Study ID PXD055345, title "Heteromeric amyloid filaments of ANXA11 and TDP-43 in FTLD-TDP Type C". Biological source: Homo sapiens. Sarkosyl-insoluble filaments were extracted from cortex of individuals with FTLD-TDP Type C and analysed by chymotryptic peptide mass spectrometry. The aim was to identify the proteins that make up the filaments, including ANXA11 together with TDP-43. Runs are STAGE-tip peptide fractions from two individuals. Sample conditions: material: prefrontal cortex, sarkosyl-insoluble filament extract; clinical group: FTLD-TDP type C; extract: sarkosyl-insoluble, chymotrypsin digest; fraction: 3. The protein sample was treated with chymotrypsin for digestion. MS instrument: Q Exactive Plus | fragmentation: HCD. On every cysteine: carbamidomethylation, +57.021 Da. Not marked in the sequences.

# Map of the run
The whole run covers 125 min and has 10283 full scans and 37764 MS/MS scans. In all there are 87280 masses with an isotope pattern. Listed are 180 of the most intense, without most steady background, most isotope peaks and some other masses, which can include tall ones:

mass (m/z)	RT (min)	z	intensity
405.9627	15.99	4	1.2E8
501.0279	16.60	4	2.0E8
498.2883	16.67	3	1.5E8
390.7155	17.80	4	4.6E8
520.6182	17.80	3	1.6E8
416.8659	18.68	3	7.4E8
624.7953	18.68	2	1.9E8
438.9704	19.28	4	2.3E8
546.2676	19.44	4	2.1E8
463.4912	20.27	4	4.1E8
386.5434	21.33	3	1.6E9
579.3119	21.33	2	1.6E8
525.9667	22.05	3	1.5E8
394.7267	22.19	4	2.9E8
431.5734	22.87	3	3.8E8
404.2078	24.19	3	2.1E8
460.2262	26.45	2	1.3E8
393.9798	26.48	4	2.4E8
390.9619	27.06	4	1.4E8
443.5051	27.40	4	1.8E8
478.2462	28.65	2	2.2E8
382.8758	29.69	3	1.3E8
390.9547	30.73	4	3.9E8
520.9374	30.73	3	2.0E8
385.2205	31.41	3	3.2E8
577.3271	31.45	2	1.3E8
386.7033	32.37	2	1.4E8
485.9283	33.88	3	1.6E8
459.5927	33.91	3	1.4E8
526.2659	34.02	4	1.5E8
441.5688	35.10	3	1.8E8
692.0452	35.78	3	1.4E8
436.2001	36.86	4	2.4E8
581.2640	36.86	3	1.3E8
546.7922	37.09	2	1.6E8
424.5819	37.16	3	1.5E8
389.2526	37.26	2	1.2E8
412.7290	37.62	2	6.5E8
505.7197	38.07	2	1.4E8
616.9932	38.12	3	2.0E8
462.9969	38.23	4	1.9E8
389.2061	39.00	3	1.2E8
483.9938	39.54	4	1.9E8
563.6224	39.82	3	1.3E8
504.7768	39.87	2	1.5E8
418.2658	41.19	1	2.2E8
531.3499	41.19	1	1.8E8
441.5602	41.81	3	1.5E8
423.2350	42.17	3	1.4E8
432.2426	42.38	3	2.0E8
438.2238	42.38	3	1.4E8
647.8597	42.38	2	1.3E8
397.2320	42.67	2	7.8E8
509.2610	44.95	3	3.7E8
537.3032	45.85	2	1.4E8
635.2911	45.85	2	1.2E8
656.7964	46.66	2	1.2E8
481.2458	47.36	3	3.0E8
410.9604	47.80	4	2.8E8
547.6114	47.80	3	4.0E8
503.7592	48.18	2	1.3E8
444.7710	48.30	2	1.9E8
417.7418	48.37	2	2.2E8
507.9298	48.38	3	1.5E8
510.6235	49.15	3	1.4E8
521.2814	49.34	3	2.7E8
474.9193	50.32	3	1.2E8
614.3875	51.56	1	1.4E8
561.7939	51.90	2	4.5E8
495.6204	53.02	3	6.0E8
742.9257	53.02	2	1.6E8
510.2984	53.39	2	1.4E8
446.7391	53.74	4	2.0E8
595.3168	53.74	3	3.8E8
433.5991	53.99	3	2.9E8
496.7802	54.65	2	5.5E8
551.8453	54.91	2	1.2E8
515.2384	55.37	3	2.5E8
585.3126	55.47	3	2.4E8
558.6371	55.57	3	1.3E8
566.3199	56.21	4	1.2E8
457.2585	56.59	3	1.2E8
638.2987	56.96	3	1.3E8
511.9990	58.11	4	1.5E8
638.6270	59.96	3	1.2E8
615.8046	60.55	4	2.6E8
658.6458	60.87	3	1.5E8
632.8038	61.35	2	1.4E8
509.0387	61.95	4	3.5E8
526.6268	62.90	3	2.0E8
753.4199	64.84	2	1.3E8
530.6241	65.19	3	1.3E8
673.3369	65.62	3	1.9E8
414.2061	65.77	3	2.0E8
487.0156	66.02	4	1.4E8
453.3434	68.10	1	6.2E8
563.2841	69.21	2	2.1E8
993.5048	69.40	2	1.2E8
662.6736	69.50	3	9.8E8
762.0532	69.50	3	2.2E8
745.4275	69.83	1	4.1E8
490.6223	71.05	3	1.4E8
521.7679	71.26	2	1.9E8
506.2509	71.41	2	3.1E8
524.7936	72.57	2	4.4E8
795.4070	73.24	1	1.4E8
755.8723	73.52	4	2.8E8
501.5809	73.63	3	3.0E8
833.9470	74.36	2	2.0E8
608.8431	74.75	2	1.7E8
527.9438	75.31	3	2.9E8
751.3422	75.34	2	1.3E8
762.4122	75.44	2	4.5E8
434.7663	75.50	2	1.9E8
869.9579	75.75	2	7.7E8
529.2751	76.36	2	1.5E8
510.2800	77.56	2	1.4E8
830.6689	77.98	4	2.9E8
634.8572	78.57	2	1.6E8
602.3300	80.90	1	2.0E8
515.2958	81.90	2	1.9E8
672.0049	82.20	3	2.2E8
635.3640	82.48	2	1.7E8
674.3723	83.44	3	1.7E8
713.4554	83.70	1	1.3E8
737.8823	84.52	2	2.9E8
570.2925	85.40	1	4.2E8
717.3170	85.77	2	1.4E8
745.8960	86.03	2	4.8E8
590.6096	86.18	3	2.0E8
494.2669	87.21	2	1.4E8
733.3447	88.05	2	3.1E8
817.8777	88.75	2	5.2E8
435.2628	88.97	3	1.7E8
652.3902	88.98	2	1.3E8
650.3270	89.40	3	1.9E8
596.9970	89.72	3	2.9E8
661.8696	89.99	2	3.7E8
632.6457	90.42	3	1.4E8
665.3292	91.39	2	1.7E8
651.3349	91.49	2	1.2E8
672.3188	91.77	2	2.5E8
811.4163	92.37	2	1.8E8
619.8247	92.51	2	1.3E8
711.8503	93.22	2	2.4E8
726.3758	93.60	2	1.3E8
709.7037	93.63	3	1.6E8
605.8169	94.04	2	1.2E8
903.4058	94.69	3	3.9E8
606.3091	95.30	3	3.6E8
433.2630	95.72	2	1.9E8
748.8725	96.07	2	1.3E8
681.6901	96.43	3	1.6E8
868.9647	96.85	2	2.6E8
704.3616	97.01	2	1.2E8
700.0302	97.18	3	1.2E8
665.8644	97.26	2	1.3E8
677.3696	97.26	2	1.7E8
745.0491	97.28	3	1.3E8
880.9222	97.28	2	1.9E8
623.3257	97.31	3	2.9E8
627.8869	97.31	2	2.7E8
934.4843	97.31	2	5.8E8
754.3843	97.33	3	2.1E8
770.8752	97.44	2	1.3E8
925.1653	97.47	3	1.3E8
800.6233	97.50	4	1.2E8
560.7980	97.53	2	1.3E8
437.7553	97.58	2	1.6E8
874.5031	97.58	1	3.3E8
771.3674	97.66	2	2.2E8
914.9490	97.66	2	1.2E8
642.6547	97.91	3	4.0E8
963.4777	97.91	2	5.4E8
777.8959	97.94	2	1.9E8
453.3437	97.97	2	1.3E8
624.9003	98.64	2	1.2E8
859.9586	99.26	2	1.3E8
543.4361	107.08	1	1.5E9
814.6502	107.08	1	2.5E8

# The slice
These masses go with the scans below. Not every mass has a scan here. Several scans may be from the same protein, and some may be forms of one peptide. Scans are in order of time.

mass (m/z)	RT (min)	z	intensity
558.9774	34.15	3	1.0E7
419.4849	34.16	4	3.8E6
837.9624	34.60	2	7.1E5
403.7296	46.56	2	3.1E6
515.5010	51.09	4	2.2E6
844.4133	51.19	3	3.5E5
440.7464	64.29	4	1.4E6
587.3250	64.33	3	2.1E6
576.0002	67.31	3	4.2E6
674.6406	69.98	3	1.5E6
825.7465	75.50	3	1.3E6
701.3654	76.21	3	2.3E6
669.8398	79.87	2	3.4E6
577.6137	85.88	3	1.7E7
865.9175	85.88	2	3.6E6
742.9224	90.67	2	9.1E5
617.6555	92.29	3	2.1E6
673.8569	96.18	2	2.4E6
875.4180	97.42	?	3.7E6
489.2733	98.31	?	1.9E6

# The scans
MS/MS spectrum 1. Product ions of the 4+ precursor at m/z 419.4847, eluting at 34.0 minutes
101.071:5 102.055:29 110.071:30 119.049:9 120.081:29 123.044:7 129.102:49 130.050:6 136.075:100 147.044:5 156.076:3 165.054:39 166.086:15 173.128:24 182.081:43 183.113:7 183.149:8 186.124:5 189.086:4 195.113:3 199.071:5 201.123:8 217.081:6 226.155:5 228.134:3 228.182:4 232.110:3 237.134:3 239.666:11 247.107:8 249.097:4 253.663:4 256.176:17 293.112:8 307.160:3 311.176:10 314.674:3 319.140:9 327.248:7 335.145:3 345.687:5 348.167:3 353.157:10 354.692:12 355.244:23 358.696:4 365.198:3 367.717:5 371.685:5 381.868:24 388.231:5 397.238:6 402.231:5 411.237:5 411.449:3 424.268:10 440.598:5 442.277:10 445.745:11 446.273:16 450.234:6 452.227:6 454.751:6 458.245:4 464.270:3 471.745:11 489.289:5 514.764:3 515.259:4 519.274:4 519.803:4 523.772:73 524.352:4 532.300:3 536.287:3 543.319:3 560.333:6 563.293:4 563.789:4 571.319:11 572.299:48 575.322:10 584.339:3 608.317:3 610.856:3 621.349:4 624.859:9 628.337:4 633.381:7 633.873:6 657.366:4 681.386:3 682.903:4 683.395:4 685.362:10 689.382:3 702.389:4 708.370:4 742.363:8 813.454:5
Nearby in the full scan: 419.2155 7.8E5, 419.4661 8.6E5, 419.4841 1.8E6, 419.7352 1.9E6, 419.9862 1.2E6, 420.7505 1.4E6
Possible sequences:
* RVVSEGGKPKVQVEY | near certain
From: Heat shock-related 70 kDa protein 2 (HSPA2, P54652)
Matched peaks: 136.075 imm. Y, 182.081 y1, 120.081 b2-NH3++, 102.055 imm. E, 355.244 b3, 256.176 b2, 571.319 b5, 442.277 b4, 424.268 b4-H2O, 685.362 b7, 624.859 b12-NH3++, 293.112 y2-H2O, 327.248 a3, 560.333 b11-H2O++, 101.071 imm. Q, 813.454 b8, 228.182 a2, 628.337 b6, 657.366 a7, 519.803 b10++, 682.903 b13++, 608.317 y11-H2O++, 314.674 b6++

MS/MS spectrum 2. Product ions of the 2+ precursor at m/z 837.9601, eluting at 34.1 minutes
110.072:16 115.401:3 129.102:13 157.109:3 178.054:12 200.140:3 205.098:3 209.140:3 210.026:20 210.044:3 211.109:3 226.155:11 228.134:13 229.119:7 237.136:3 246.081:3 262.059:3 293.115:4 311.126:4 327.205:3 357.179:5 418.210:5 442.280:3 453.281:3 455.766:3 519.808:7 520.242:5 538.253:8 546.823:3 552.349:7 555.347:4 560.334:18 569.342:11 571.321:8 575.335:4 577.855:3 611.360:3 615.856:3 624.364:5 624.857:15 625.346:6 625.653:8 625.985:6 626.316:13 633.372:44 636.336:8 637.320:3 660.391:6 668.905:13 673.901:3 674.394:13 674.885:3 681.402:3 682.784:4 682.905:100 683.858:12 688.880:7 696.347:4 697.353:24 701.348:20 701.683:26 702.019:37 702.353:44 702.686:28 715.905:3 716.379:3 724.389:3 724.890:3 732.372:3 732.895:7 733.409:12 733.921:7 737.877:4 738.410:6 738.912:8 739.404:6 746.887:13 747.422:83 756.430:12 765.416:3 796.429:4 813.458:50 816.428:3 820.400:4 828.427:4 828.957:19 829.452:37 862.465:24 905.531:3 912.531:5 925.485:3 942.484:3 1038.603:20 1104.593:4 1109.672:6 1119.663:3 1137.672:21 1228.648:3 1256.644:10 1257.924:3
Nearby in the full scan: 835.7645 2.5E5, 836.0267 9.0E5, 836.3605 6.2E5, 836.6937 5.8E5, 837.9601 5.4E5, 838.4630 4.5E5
The same neutral mass as scan 1, in a different charge state and at about the same time. Shared peaks include that scan's b4, b5, b8, b10++ and b13++.
Possible sequences:
* RVVSEGGKPKVQVEY | near certain
From: Heat shock-related 70 kDa protein 2 (HSPA2, P54652)
Matched peaks: 682.905 b13++, 747.422 b14++, 813.458 b8, 633.372 b12++, 829.452 prec-NH3++, 862.465 y7, 1137.672 b11, 1038.603 b10, 828.957 prec-H2O++, 560.334 b11-H2O++, 624.857 b12-NH3++, 674.394 b13-NH3++, 228.134 int. VQ, 226.155 int. KP, 569.342 b11++, 571.321 b5, 538.253 y4, 738.912 b14-NH3++, 229.119 int. VE, 519.808 b10++, 552.349 int. PKVQV, 738.410 b14-H2O++, 624.364 b12-H2O++, 520.242 y4-H2O, 357.179 int. QVE, 311.126 y2, 293.115 y2-H2O, 796.429 b8-NH3, 1104.593 y10, 327.205 int. VQV, 1119.663 b11-H2O, 200.140 int. VQ-CO, 765.416 y6, 442.280 b4, 637.320 y5, 673.901 b13-H2O++, 211.109 int. VE-H2O, 455.766 b9++, 453.281 int. PKVQ

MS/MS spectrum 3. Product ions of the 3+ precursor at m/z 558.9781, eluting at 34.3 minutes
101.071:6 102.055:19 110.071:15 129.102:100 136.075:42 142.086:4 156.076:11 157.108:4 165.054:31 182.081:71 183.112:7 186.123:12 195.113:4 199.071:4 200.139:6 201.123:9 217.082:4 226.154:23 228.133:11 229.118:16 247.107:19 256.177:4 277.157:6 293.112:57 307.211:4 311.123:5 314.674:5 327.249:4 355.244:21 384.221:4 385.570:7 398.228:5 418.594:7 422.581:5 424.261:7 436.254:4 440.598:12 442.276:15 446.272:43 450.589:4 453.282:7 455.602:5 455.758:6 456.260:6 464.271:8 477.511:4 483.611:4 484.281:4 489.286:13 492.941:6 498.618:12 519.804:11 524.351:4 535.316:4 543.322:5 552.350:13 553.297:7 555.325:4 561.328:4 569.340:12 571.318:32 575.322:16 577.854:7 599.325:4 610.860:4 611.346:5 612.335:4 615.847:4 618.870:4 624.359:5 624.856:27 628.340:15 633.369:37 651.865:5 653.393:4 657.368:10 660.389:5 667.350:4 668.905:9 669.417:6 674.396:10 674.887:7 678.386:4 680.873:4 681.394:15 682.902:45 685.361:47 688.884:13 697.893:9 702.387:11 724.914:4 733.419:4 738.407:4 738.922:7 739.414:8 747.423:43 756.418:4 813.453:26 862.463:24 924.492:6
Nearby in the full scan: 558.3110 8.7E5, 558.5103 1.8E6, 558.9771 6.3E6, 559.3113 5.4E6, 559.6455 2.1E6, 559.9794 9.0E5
Same neutral mass as scan 1, in a different charge state and at about the same time. Shared peaks include scan 1's b5, b6, b6++, b7, b8, b10++, b13++ and y1.
Possible sequences:
* RVVSEGGKPKVQVEY | near certain
From: Heat shock-related 70 kDa protein 2 (HSPA2, P54652)
Matched peaks: 182.081 y1, 293.112 y2-H2O, 685.361 b7, 682.902 b13++, 747.423 b14++, 136.075 imm. Y, 633.369 b12++, 571.318 b5, 624.856 b12-NH3++, 813.453 b8, 862.463 y7, 226.154 int. KP, 355.244 b3, 102.055 imm. E, 229.118 int. VE, 442.276 b4, 681.394 int. PKVQVE, 628.340 b6, 552.350 int. PKVQV, 186.123 int. GK, 569.340 b11++, 519.804 b10++, 228.133 int. VQ, 657.368 a7, 201.123 int. VE-CO, 553.297 prec-NH3+++, 453.282 int. PKVQ, 101.071 imm. Q, 456.260 b9++ 13C, 200.139 int. VQ-CO, 277.157 b5-H2O++, 455.758 b9++, 624.359 b12-H2O++, 543.322 a5, 398.228 b8-H2O++, 311.123 y2, 314.674 b6++, 667.350 b7-H2O, 199.071 int. SE-H2O, 217.082 int. SE, 256.177 b2, 327.249 a3

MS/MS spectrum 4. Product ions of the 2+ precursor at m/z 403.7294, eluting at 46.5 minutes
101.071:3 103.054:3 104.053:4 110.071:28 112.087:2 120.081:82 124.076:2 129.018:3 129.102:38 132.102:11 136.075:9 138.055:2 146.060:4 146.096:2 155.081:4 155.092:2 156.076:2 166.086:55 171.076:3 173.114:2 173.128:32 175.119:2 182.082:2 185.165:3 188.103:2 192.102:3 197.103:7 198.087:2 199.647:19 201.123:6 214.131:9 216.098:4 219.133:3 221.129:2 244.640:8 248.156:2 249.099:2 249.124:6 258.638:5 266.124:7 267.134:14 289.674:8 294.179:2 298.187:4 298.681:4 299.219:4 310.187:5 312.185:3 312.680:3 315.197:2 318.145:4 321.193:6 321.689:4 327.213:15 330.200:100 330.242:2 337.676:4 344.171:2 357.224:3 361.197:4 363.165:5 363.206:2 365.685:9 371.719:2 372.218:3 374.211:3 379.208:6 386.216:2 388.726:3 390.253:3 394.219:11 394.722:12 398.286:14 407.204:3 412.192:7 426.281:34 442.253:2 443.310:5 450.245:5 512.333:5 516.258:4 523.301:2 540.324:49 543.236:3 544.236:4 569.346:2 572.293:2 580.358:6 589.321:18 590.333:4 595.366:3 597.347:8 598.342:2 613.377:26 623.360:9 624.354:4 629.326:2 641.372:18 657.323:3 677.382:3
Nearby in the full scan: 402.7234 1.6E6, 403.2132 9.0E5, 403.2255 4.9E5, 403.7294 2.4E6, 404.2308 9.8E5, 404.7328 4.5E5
Possible sequences:
* GRLVNTF | very likely
From: 85/88 kDa calcium-independent phospholipase A2 (PLA2G6, O60733)
Matched peaks: 120.081 imm. F, 166.086 y1, 540.324 b5, 426.281 b4, 613.377 a6, 641.372 b6, 327.213 b3, 267.134 y2, 398.286 a4, 394.722 prec-H2O++, 623.360 b6-H2O, 214.131 b2, 197.103 b2-NH3, 321.193 b6++, 249.124 y2-H2O, 512.333 a5, 363.165 y3-H2O, 310.187 b3-NH3, 299.219 a3, 312.680 b6-NH3++, 312.185 b6-H2O++, 523.301 b5-NH3, 112.087 imm. R-NH3

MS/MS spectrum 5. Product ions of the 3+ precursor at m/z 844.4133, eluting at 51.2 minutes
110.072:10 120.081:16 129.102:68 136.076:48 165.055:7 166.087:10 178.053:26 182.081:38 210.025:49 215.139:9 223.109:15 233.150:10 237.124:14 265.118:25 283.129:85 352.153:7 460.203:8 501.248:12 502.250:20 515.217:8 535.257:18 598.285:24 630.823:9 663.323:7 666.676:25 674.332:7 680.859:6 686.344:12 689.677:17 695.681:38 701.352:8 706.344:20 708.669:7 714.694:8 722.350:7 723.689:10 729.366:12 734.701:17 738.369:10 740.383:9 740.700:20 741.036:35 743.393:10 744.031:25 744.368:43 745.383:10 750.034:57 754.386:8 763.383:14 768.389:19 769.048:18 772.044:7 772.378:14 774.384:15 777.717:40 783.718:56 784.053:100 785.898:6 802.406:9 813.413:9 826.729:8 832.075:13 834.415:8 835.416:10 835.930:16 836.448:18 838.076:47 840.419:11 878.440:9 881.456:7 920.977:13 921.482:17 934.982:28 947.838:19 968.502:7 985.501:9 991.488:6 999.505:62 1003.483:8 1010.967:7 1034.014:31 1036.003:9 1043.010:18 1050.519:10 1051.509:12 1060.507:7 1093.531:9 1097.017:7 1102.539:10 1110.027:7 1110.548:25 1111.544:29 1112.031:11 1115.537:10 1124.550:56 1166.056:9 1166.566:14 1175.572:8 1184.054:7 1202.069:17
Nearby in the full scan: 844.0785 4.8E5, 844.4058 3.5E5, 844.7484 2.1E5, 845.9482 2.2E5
Possible sequences:
* KSEDEANRDRVAAKNALESYTY at M+1 | near certain
From: Heat shock-related 70 kDa protein 2 (HSPA2, P54652)
Matched peaks: 283.129 y2, 999.505 b18++, 1124.550 b20++, 136.076 imm. Y, 838.076 prec-H2O+++, 182.081 y1, 1034.014 b19-H2O++, 934.982 b17++, 265.118 y2-H2O, 1043.010 b19++, 1166.566 b21-NH3++, 686.344 b12++, 743.393 y13++, 1115.537 b20-H2O++, 878.440 b16++, 1036.003 y18++, 1093.531 y19++, 1166.056 b21-H2O++, 834.415 b15-NH3++, 515.217 y4-H2O, 460.203 b4, 352.153 int. SYT, 785.898 b14++

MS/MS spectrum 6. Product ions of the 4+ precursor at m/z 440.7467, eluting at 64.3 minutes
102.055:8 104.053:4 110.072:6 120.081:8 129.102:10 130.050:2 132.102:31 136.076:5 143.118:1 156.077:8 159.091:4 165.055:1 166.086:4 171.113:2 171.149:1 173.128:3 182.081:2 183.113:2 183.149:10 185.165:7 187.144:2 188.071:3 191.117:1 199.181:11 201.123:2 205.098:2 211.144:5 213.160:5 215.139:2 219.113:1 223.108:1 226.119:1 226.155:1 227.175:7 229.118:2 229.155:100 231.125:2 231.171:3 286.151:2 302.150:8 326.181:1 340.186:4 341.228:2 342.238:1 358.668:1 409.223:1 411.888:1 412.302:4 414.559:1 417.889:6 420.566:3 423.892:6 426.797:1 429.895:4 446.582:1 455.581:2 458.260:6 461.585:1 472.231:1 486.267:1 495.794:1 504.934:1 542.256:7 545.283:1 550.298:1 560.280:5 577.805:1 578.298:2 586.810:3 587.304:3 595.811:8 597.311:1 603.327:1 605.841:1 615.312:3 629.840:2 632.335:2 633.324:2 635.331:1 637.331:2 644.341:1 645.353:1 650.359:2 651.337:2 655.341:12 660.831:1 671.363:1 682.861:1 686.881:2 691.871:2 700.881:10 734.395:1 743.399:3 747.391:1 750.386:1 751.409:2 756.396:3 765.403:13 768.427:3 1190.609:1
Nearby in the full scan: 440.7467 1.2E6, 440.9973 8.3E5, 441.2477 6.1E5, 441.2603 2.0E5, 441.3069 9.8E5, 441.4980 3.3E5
Possible sequences:
* ERISEKKMSTPIEVL | near certain
From: Casein kinase I isoform epsilon (CSNK1E, P49674) (or a close relative)
Matched peaks: 132.102 y1, 765.403 b13++, 700.881 b12++, 102.055 a1, 595.811 b10++, 458.260 int. ISEK, 213.160 y2-H2O, 429.895 b11+++, 340.186 int. PIE, 104.053 imm. M, 586.810 b10-H2O++, 756.396 b13-H2O++, 615.312 b5, 743.399 b6, 587.304 b10-NH3++, 231.171 y2, 691.871 b12-H2O++, 286.151 b2, 635.331 b11-H2O++, 1190.609 b10, 644.341 b11++, 191.117 b3-H2O++, 486.267 b4, 545.283 b9++

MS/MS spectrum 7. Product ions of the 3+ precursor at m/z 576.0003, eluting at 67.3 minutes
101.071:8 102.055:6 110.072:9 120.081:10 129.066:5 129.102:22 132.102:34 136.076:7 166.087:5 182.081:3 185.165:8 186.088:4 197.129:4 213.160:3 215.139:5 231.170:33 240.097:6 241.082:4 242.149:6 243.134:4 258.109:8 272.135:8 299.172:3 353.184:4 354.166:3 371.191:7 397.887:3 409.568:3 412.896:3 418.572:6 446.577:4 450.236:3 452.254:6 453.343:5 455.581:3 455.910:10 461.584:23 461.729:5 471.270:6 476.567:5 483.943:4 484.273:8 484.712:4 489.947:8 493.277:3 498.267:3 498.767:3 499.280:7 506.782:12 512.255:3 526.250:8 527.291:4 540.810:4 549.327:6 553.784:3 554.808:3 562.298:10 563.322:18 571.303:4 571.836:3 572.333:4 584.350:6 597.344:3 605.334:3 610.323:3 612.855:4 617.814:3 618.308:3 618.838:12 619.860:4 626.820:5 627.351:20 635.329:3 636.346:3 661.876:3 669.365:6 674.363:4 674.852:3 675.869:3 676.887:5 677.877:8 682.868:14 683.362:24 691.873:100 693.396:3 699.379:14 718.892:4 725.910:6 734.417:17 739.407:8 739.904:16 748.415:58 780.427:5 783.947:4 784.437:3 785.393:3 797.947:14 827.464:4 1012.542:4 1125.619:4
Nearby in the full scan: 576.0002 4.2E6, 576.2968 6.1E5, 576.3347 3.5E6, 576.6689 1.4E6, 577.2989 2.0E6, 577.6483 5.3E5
Possible sequences:
* RDAKLDKGQIQEIVL | near certain
From: Heat shock-related 70 kDa protein 2 (HSPA2, P54652)
Matched peaks: 691.873 b12++, 748.415 b13++, 132.102 y1, 231.170 y2, 683.362 b12-NH3++, 627.351 b11++, 563.322 b10++, 739.904 b13-NH3++, 699.379 b6, 797.947 b14++, 682.868 b12-H2O++, 506.782 b9++, 618.838 b11-NH3++, 484.273 int. IQEI, 101.071 imm. Q, 739.407 b13-H2O++, 258.109 int. QE, 272.135 b2, 371.191 int. IQE, 102.055 imm. E, 584.350 b5, 471.270 b4, 242.149 int. QI, 240.097 int. QE-H2O, 215.139 int. EI-CO, 186.088 int. GQ, 827.464 b7, 619.860 y11-NH3++, 353.184 int. IQE-H2O, 243.134 int. EI, 554.808 b10-NH3++, 213.160 y2-H2O, 498.767 b9-NH3++ 13C, 299.172 int. GQI, 498.267 b9-NH3++

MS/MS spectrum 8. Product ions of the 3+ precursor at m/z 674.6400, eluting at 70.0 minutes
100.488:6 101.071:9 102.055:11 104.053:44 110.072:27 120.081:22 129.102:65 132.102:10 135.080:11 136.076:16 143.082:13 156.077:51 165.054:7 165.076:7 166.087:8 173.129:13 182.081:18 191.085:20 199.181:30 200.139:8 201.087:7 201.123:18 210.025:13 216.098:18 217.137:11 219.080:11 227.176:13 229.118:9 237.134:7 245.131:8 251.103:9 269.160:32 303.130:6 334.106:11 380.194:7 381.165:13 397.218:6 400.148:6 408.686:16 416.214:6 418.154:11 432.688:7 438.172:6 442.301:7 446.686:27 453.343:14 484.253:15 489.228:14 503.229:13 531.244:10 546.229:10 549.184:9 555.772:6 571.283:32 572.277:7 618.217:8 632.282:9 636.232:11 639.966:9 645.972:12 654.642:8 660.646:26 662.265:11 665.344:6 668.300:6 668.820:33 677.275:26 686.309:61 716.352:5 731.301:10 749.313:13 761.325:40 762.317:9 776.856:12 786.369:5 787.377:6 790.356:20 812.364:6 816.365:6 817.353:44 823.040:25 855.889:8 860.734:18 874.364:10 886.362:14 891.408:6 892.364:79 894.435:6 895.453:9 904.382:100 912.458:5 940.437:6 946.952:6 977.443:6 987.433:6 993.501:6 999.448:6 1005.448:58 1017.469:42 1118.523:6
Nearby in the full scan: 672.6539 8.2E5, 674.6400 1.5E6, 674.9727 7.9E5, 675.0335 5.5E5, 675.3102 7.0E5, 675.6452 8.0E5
Possible sequences:
* SQKGCAEMIISMDSSQIH | near certain
From: 85/88 kDa calcium-independent phospholipase A2 (PLA2G6, O60733)
Matched peaks: 904.382 y8, 892.364 b8, 686.309 y6, 1005.448 b9, 156.077 y1, 104.053 imm. M, 817.353 y7, 1017.469 y9, 761.325 b7, 571.283 y5, 269.160 y2, 199.181 int. II-CO, 446.686 b8++, 110.072 imm. H, 191.085 int. SM-CO, 216.098 b2, 201.123 int. IS, 484.253 y4, 173.129 int. IS-CO, 503.229 b9++, 381.165 b7++, 227.176 int. II, 217.137 int. MI-CO, 102.055 imm. E, 418.154 int. DSSQ, 219.080 int. SM, 334.106 int. SMD, 632.282 b6, 101.071 imm. Q, 245.131 int. MI, 380.194 y3-NH3, 201.087 int. AE, 987.433 b9-H2O, 668.300 y6-H2O, 999.448 y9-H2O, 397.218 y3, 416.214 int. SSQI, 1118.523 b10, 438.172 b8-NH3++, 303.130 int. SSQ

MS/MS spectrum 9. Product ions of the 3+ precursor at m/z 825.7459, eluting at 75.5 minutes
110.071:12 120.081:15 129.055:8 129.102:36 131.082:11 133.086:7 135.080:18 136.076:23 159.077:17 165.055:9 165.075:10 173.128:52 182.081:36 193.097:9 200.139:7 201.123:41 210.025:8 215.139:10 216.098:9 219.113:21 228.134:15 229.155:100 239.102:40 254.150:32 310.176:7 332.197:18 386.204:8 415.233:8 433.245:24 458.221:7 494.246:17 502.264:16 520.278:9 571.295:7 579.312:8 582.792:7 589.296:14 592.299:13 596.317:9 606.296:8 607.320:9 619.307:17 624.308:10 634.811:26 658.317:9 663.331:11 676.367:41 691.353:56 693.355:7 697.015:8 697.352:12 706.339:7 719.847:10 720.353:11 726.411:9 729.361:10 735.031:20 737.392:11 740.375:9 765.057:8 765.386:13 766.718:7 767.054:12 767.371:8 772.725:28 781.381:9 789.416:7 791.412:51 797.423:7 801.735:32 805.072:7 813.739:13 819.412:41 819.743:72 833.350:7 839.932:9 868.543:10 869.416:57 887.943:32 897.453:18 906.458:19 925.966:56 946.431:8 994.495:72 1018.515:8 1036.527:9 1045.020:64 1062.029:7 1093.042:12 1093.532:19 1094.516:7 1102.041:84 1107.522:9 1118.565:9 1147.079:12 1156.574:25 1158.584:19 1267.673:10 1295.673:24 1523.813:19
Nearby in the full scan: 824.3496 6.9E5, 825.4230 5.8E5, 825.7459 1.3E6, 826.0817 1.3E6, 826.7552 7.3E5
Possible sequences:
* ASINTHLGIEQSRRDDLESLGY at M+1 | near certain
From: Casein kinase I isoform epsilon (CSNK1E, P49674) (or a close relative)
Matched peaks: 1102.041 y19++, 819.743 prec-NH3+++, 994.495 y17++, 1045.020 y18++, 869.416 y15++, 925.966 y16++, 173.128 int. SI-CO, 819.412 prec-H2O+++, 201.123 int. SI, 239.102 y2, 182.081 y1, 801.735 y21+++, 254.150 b3-H2O, 772.725 y20+++, 136.076 imm. Y, 735.031 y19+++, 1158.584 y20++, 1093.532 y19-NH3++, 897.453 b16++, 159.077 b2, 228.134 int. IN, 1147.079 b21++, 110.071 imm. H, 1093.042 y19-H2O++, 737.392 b7, 663.331 y6-H2O, 720.353 y12++ 13C, 131.082 a2, 719.847 y12++, 624.308 b6, 1036.527 b10, 1118.565 b20++, 216.098 int. NT, 839.932 b15++, 596.317 a6, 386.204 b4, 1018.515 b18++, 606.296 b6-H2O, 1062.029 b19++, 200.139 int. IN-CO, 458.221 int. IEQS

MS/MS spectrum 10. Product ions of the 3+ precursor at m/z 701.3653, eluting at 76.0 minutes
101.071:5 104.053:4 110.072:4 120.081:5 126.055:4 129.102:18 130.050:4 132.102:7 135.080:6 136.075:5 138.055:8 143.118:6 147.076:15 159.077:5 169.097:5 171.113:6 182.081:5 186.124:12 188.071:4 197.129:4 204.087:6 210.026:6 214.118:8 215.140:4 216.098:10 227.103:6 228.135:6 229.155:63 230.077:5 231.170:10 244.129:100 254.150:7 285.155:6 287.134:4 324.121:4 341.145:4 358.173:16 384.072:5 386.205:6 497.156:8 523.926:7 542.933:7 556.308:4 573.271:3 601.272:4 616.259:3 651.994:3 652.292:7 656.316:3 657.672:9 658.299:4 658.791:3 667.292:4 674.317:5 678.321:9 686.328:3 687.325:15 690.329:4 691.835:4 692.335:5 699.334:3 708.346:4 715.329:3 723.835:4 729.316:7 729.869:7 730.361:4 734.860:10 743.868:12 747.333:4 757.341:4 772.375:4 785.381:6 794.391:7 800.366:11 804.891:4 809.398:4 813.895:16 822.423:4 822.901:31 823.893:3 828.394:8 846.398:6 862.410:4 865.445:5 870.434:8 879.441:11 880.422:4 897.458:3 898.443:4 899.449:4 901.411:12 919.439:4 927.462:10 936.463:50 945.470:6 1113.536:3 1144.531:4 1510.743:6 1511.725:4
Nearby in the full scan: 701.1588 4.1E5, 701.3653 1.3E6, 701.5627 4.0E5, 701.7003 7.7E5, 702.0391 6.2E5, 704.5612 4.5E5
Possible sequences:
* NDSQRQATKDAGTITGLNVL | near certain
From: Heat shock-related 70 kDa protein 2 (HSPA2, P54652)
Matched peaks: 936.463 b18++, 822.901 b16++, 813.895 b16-H2O++, 687.325 b13++, 901.411 b8, 743.868 b14++, 879.441 b17++, 800.366 b7, 231.170 y2, 734.860 b14-H2O++, 927.462 b18-H2O++, 678.321 b13-H2O++, 870.434 b17-H2O++, 132.102 y1, 794.391 b15++, 386.205 int. TGLN, 785.381 b15-H2O++, 285.155 int. GLN, 230.077 b2, 101.071 imm. Q, 1144.531 b10, 772.375 a7, 601.272 b5, 573.271 a5

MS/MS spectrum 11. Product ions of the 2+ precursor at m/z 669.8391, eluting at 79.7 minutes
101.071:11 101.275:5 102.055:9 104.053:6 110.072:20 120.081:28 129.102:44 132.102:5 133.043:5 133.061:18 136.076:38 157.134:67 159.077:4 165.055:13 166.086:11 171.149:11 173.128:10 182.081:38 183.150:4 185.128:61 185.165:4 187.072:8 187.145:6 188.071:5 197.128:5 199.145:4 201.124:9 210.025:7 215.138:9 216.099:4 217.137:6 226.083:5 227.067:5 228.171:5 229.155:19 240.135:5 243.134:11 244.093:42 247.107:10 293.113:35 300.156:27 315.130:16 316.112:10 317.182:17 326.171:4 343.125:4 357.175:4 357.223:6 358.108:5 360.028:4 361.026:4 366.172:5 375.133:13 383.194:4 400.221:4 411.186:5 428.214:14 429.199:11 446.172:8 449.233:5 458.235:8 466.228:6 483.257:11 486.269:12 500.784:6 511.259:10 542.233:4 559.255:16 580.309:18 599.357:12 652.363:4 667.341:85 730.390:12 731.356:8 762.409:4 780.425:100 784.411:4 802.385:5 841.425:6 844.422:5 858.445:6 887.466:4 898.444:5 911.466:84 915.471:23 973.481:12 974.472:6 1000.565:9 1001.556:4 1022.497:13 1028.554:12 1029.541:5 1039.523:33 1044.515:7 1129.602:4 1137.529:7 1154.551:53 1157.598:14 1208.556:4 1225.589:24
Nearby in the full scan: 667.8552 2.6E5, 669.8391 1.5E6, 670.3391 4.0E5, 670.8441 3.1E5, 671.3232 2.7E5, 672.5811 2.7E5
Possible sequences:
* LADQMISRIEY | near certain
From: Casein kinase I isoform epsilon (CSNK1E, P49674) (or a close relative)
Matched peaks: 780.425 y6, 667.341 y5, 911.466 y7, 157.134 a2, 185.128 b2, 1154.551 y9, 244.093 int. DQ, 136.076 imm. Y, 182.081 y1, 293.113 y2-H2O, 1039.523 y8, 300.156 b3, 1225.589 y10, 915.471 b8, 580.309 y4, 559.255 b5, 315.130 int. ADQ, 428.214 b4, 1157.598 b10, 375.133 int. DQM, 1022.497 y8-NH3, 1028.554 b9, 486.269 int. SRIE, 101.071 imm. Q, 243.134 int. IE, 511.259 y8-H2O++, 173.128 int. IS-CO, 215.138 int. IE-CO, 1000.565 a9, 102.055 imm. E, 201.124 int. IS, 187.072 int. AD, 458.235 b8++, 446.172 int. ADQM, 1137.529 y9-NH3, 104.053 imm. M, 357.223 int. ISR, 898.444 b8-NH3, 449.233 b8-H2O++, 411.186 b4-NH3, 762.409 y6-H2O, 216.099 int. DQ-CO, 1129.602 a10, 1208.556 y10-NH3, 159.077 int. AD-CO, 542.233 b5-NH3, 400.221 a4

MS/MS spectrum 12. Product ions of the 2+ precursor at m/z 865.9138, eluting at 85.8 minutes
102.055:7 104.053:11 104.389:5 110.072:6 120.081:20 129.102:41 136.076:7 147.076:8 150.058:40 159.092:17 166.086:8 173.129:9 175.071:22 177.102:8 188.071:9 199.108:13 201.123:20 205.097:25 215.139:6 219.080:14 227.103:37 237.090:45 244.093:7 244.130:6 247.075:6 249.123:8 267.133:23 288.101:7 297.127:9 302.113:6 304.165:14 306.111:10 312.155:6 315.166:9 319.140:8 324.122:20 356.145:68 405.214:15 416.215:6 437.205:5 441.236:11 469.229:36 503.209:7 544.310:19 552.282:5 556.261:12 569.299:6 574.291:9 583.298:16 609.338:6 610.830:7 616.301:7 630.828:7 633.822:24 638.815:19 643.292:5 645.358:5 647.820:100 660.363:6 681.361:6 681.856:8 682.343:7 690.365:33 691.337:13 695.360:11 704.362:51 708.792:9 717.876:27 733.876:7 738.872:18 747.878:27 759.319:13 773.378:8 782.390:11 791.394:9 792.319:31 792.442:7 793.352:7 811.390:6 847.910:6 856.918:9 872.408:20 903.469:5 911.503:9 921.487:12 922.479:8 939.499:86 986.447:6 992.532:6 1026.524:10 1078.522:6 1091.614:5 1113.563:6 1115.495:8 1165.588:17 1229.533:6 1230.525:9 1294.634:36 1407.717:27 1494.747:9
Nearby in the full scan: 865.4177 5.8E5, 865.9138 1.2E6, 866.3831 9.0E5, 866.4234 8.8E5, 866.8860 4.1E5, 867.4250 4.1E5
Possible sequences:
* KGETKTFFPEEISSM | very likely
From: Heat shock-related 70 kDa protein 2 (HSPA2, P54652)
Matched peaks: 647.820 b11++, 939.499 b8, 356.145 int. PEE, 704.362 b12++, 237.090 y2, 150.058 y1, 227.103 int. PE, 1294.634 b11, 469.229 int. PEEI, 747.878 b13++, 1407.717 b12, 175.071 int. SS, 324.122 y3, 120.081 imm. F, 201.123 int. IS, 544.310 b5, 638.815 b11-H2O++, 738.872 b13-H2O++, 1165.588 b10, 583.298 b10++, 219.080 y2-H2O, 199.108 int. PE-CO, 556.261 int. PEEIS, 921.487 b8-H2O, 695.360 b12-H2O++, 782.390 b14-H2O++, 104.053 imm. M, 306.111 y3-H2O, 911.503 a8, 791.394 b14++, 315.166 b3, 1494.747 b13, 856.918 prec-H2O++, 574.291 b10-H2O++, 173.129 int. IS-CO, 249.123 int. TF, 147.076 int. SS-CO, 793.352 y14-NH3++, 102.055 imm. E, 416.215 b4, 437.205 y4, 643.292 int. PEEISS, 645.358 b6

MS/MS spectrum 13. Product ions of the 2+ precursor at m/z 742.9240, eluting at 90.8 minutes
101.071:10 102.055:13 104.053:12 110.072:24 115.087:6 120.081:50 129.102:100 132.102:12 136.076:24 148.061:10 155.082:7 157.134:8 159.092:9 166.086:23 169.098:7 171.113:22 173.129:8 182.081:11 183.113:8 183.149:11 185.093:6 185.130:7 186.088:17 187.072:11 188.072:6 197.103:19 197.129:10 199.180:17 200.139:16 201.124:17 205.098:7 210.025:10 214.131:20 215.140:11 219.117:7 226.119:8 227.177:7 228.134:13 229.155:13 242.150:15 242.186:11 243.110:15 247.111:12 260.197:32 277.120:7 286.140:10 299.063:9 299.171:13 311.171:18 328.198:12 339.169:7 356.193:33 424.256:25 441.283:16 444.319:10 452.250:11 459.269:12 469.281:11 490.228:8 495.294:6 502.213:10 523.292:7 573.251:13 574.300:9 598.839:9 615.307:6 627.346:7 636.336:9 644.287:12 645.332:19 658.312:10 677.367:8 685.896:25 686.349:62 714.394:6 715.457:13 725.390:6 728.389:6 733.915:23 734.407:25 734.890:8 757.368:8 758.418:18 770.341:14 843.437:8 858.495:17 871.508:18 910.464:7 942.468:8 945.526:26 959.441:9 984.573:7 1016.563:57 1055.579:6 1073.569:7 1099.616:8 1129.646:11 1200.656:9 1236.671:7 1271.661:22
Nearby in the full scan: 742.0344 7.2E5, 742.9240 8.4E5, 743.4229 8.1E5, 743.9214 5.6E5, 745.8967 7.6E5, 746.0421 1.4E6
Possible sequences:
* LGANIASGEEVAIKL | very likely
From: Casein kinase I isoform epsilon (CSNK1E, P49674)
Matched peaks: 1016.563 y10, 356.193 b4, 260.197 y2, 945.526 y9, 734.407 prec-NH3++, 733.915 prec-H2O++, 171.113 b2, 858.495 y8, 441.283 a5, 242.150 b3, 243.110 int. GAN, 299.171 int. ANI, 102.055 imm. E, 328.198 a4, 132.102 y1, 469.281 b5, 452.250 b5-NH3, 242.186 y2-H2O, 1129.646 y11, 444.319 y4, 677.367 b14++, 523.292 b6-NH3, 627.346 b7, 339.169 b4-NH3

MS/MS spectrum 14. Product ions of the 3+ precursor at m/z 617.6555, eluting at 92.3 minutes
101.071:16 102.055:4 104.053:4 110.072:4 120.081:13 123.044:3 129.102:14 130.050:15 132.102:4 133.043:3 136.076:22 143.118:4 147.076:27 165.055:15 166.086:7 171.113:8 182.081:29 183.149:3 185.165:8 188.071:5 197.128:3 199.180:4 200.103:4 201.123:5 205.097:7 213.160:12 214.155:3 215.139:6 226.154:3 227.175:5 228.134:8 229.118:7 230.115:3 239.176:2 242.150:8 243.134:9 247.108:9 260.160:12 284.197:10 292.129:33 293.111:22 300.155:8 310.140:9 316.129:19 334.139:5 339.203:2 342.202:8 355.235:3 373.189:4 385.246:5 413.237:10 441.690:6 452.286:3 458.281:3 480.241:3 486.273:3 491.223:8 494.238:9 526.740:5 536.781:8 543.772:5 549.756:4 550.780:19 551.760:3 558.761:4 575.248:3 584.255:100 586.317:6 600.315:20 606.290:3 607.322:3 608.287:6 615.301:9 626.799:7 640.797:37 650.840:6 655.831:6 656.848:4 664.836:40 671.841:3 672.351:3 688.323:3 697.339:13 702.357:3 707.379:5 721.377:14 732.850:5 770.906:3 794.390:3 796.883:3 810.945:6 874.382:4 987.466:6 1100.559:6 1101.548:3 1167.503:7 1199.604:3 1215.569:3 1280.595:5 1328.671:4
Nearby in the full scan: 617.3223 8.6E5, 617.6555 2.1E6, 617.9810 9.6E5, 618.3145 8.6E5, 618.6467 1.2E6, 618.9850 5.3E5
Possible sequences:
* ACRKGDGEILVELVQY at M+1 | near certain
From: 85/88 kDa calcium-independent phospholipase A2 (PLA2G6, O60733)
Matched peaks: 664.836 b12++, 292.129 y2-H2O, 182.081 y1, 293.111 y2-NH3, 136.076 imm. Y, 600.315 b11++, 550.780 b10++, 101.071 imm. Q, 721.377 b13++, 413.237 int. GEIL, 310.140 y2, 494.238 b9++, 300.155 int. GEI, 342.202 int. LVE, 987.466 b9, 655.831 b12-H2O++, 1100.559 b10, 1328.671 b12, 102.055 imm. E, 874.382 b8, 688.323 b6, 770.906 b14++, 133.043 imm. C(cam)

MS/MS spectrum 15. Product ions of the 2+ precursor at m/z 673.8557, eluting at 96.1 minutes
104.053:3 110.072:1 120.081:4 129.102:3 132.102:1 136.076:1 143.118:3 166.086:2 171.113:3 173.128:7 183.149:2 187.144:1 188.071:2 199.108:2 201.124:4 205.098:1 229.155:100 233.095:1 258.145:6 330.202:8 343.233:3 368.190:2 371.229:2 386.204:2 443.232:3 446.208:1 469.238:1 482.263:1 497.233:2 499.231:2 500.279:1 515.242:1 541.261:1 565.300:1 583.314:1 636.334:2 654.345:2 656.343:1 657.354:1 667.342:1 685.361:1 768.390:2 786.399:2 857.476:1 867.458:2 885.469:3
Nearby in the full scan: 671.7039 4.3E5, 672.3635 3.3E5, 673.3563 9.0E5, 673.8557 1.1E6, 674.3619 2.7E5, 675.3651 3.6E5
Possible sequences:
* SLGIETAGGVMTPL at M+1 | near certain
From: Heat shock-related 70 kDa protein 2 (HSPA2, P54652)
Matched peaks: 229.155 y2, 330.202 y3, 173.128 a2, 258.145 b3, 201.124 b2, 143.118 int. LG-CO, 343.233 a4, 443.232 y4-H2O, 171.113 int. LG, 885.469 b10, 104.053 imm. M, 768.390 b9-H2O, 867.458 b10-H2O, 199.108 int. TP, 654.345 b7-H2O, 786.399 b9, 371.229 b4, 583.314 b6-H2O, 857.476 a10, 233.095 int. MT, 656.343 y7-H2O, 482.263 b5-H2O, 132.102 y1

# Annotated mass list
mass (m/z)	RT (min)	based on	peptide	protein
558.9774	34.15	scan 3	RVVSEGGKPKVQVEY	HSPA2
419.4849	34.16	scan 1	RVVSEGGKPKVQVEY	HSPA2
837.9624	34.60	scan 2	RVVSEGGKPKVQVEY	HSPA2
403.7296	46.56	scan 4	GRLVNTF	PLA2G6
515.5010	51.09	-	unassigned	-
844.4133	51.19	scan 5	KSEDEANRDRVAAKNALESYTY at M+1	HSPA2
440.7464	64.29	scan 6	ERISEKKMSTPIEVL	CSNK1E (or a close relative)
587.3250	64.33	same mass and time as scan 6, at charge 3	ERISEKKMSTPIEVL	CSNK1E (or a close relative)
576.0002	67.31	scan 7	RDAKLDKGQIQEIVL	HSPA2
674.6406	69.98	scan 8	SQKGCAEMIISMDSSQIH	PLA2G6
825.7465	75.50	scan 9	ASINTHLGIEQSRRDDLESLGY at M+1	CSNK1E (or a close relative)
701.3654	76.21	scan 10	NDSQRQATKDAGTITGLNVL	HSPA2
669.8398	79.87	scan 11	LADQMISRIEY	CSNK1E (or a close relative)
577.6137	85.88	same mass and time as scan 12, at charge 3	KGETKTFFPEEISSM	HSPA2
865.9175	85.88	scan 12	KGETKTFFPEEISSM	HSPA2
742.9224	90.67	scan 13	LGANIASGEEVAIKL	CSNK1E
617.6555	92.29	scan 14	ACRKGDGEILVELVQY at M+1	PLA2G6
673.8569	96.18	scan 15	SLGIETAGGVMTPL at M+1	HSPA2
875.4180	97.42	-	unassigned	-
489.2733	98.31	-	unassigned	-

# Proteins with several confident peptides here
- Scans 1, 2, 3, 5, 7, 10, 12 and 15: 6 peptides of Heat shock-related 70 kDa protein 2 (HSPA2, P54652). These scans cover residues 94-123, 152-171, 325-339, 403-416 and 529-550 of its 639 residues.
- Scans 4, 8 and 14: 3 peptides of 85/88 kDa calcium-independent phospholipase A2 (PLA2G6, O60733). These scans cover residues 5-11, 159-174 and 263-280 of its 806 residues.
- Scans 6, 9, 11 and 13: 4 peptides of Casein kinase I isoform epsilon (CSNK1E, P49674). These scans cover residues 25-39, 108-118, 180-201 and 226-240 of its 416 residues. 3 of the peptides could also come from a close relative.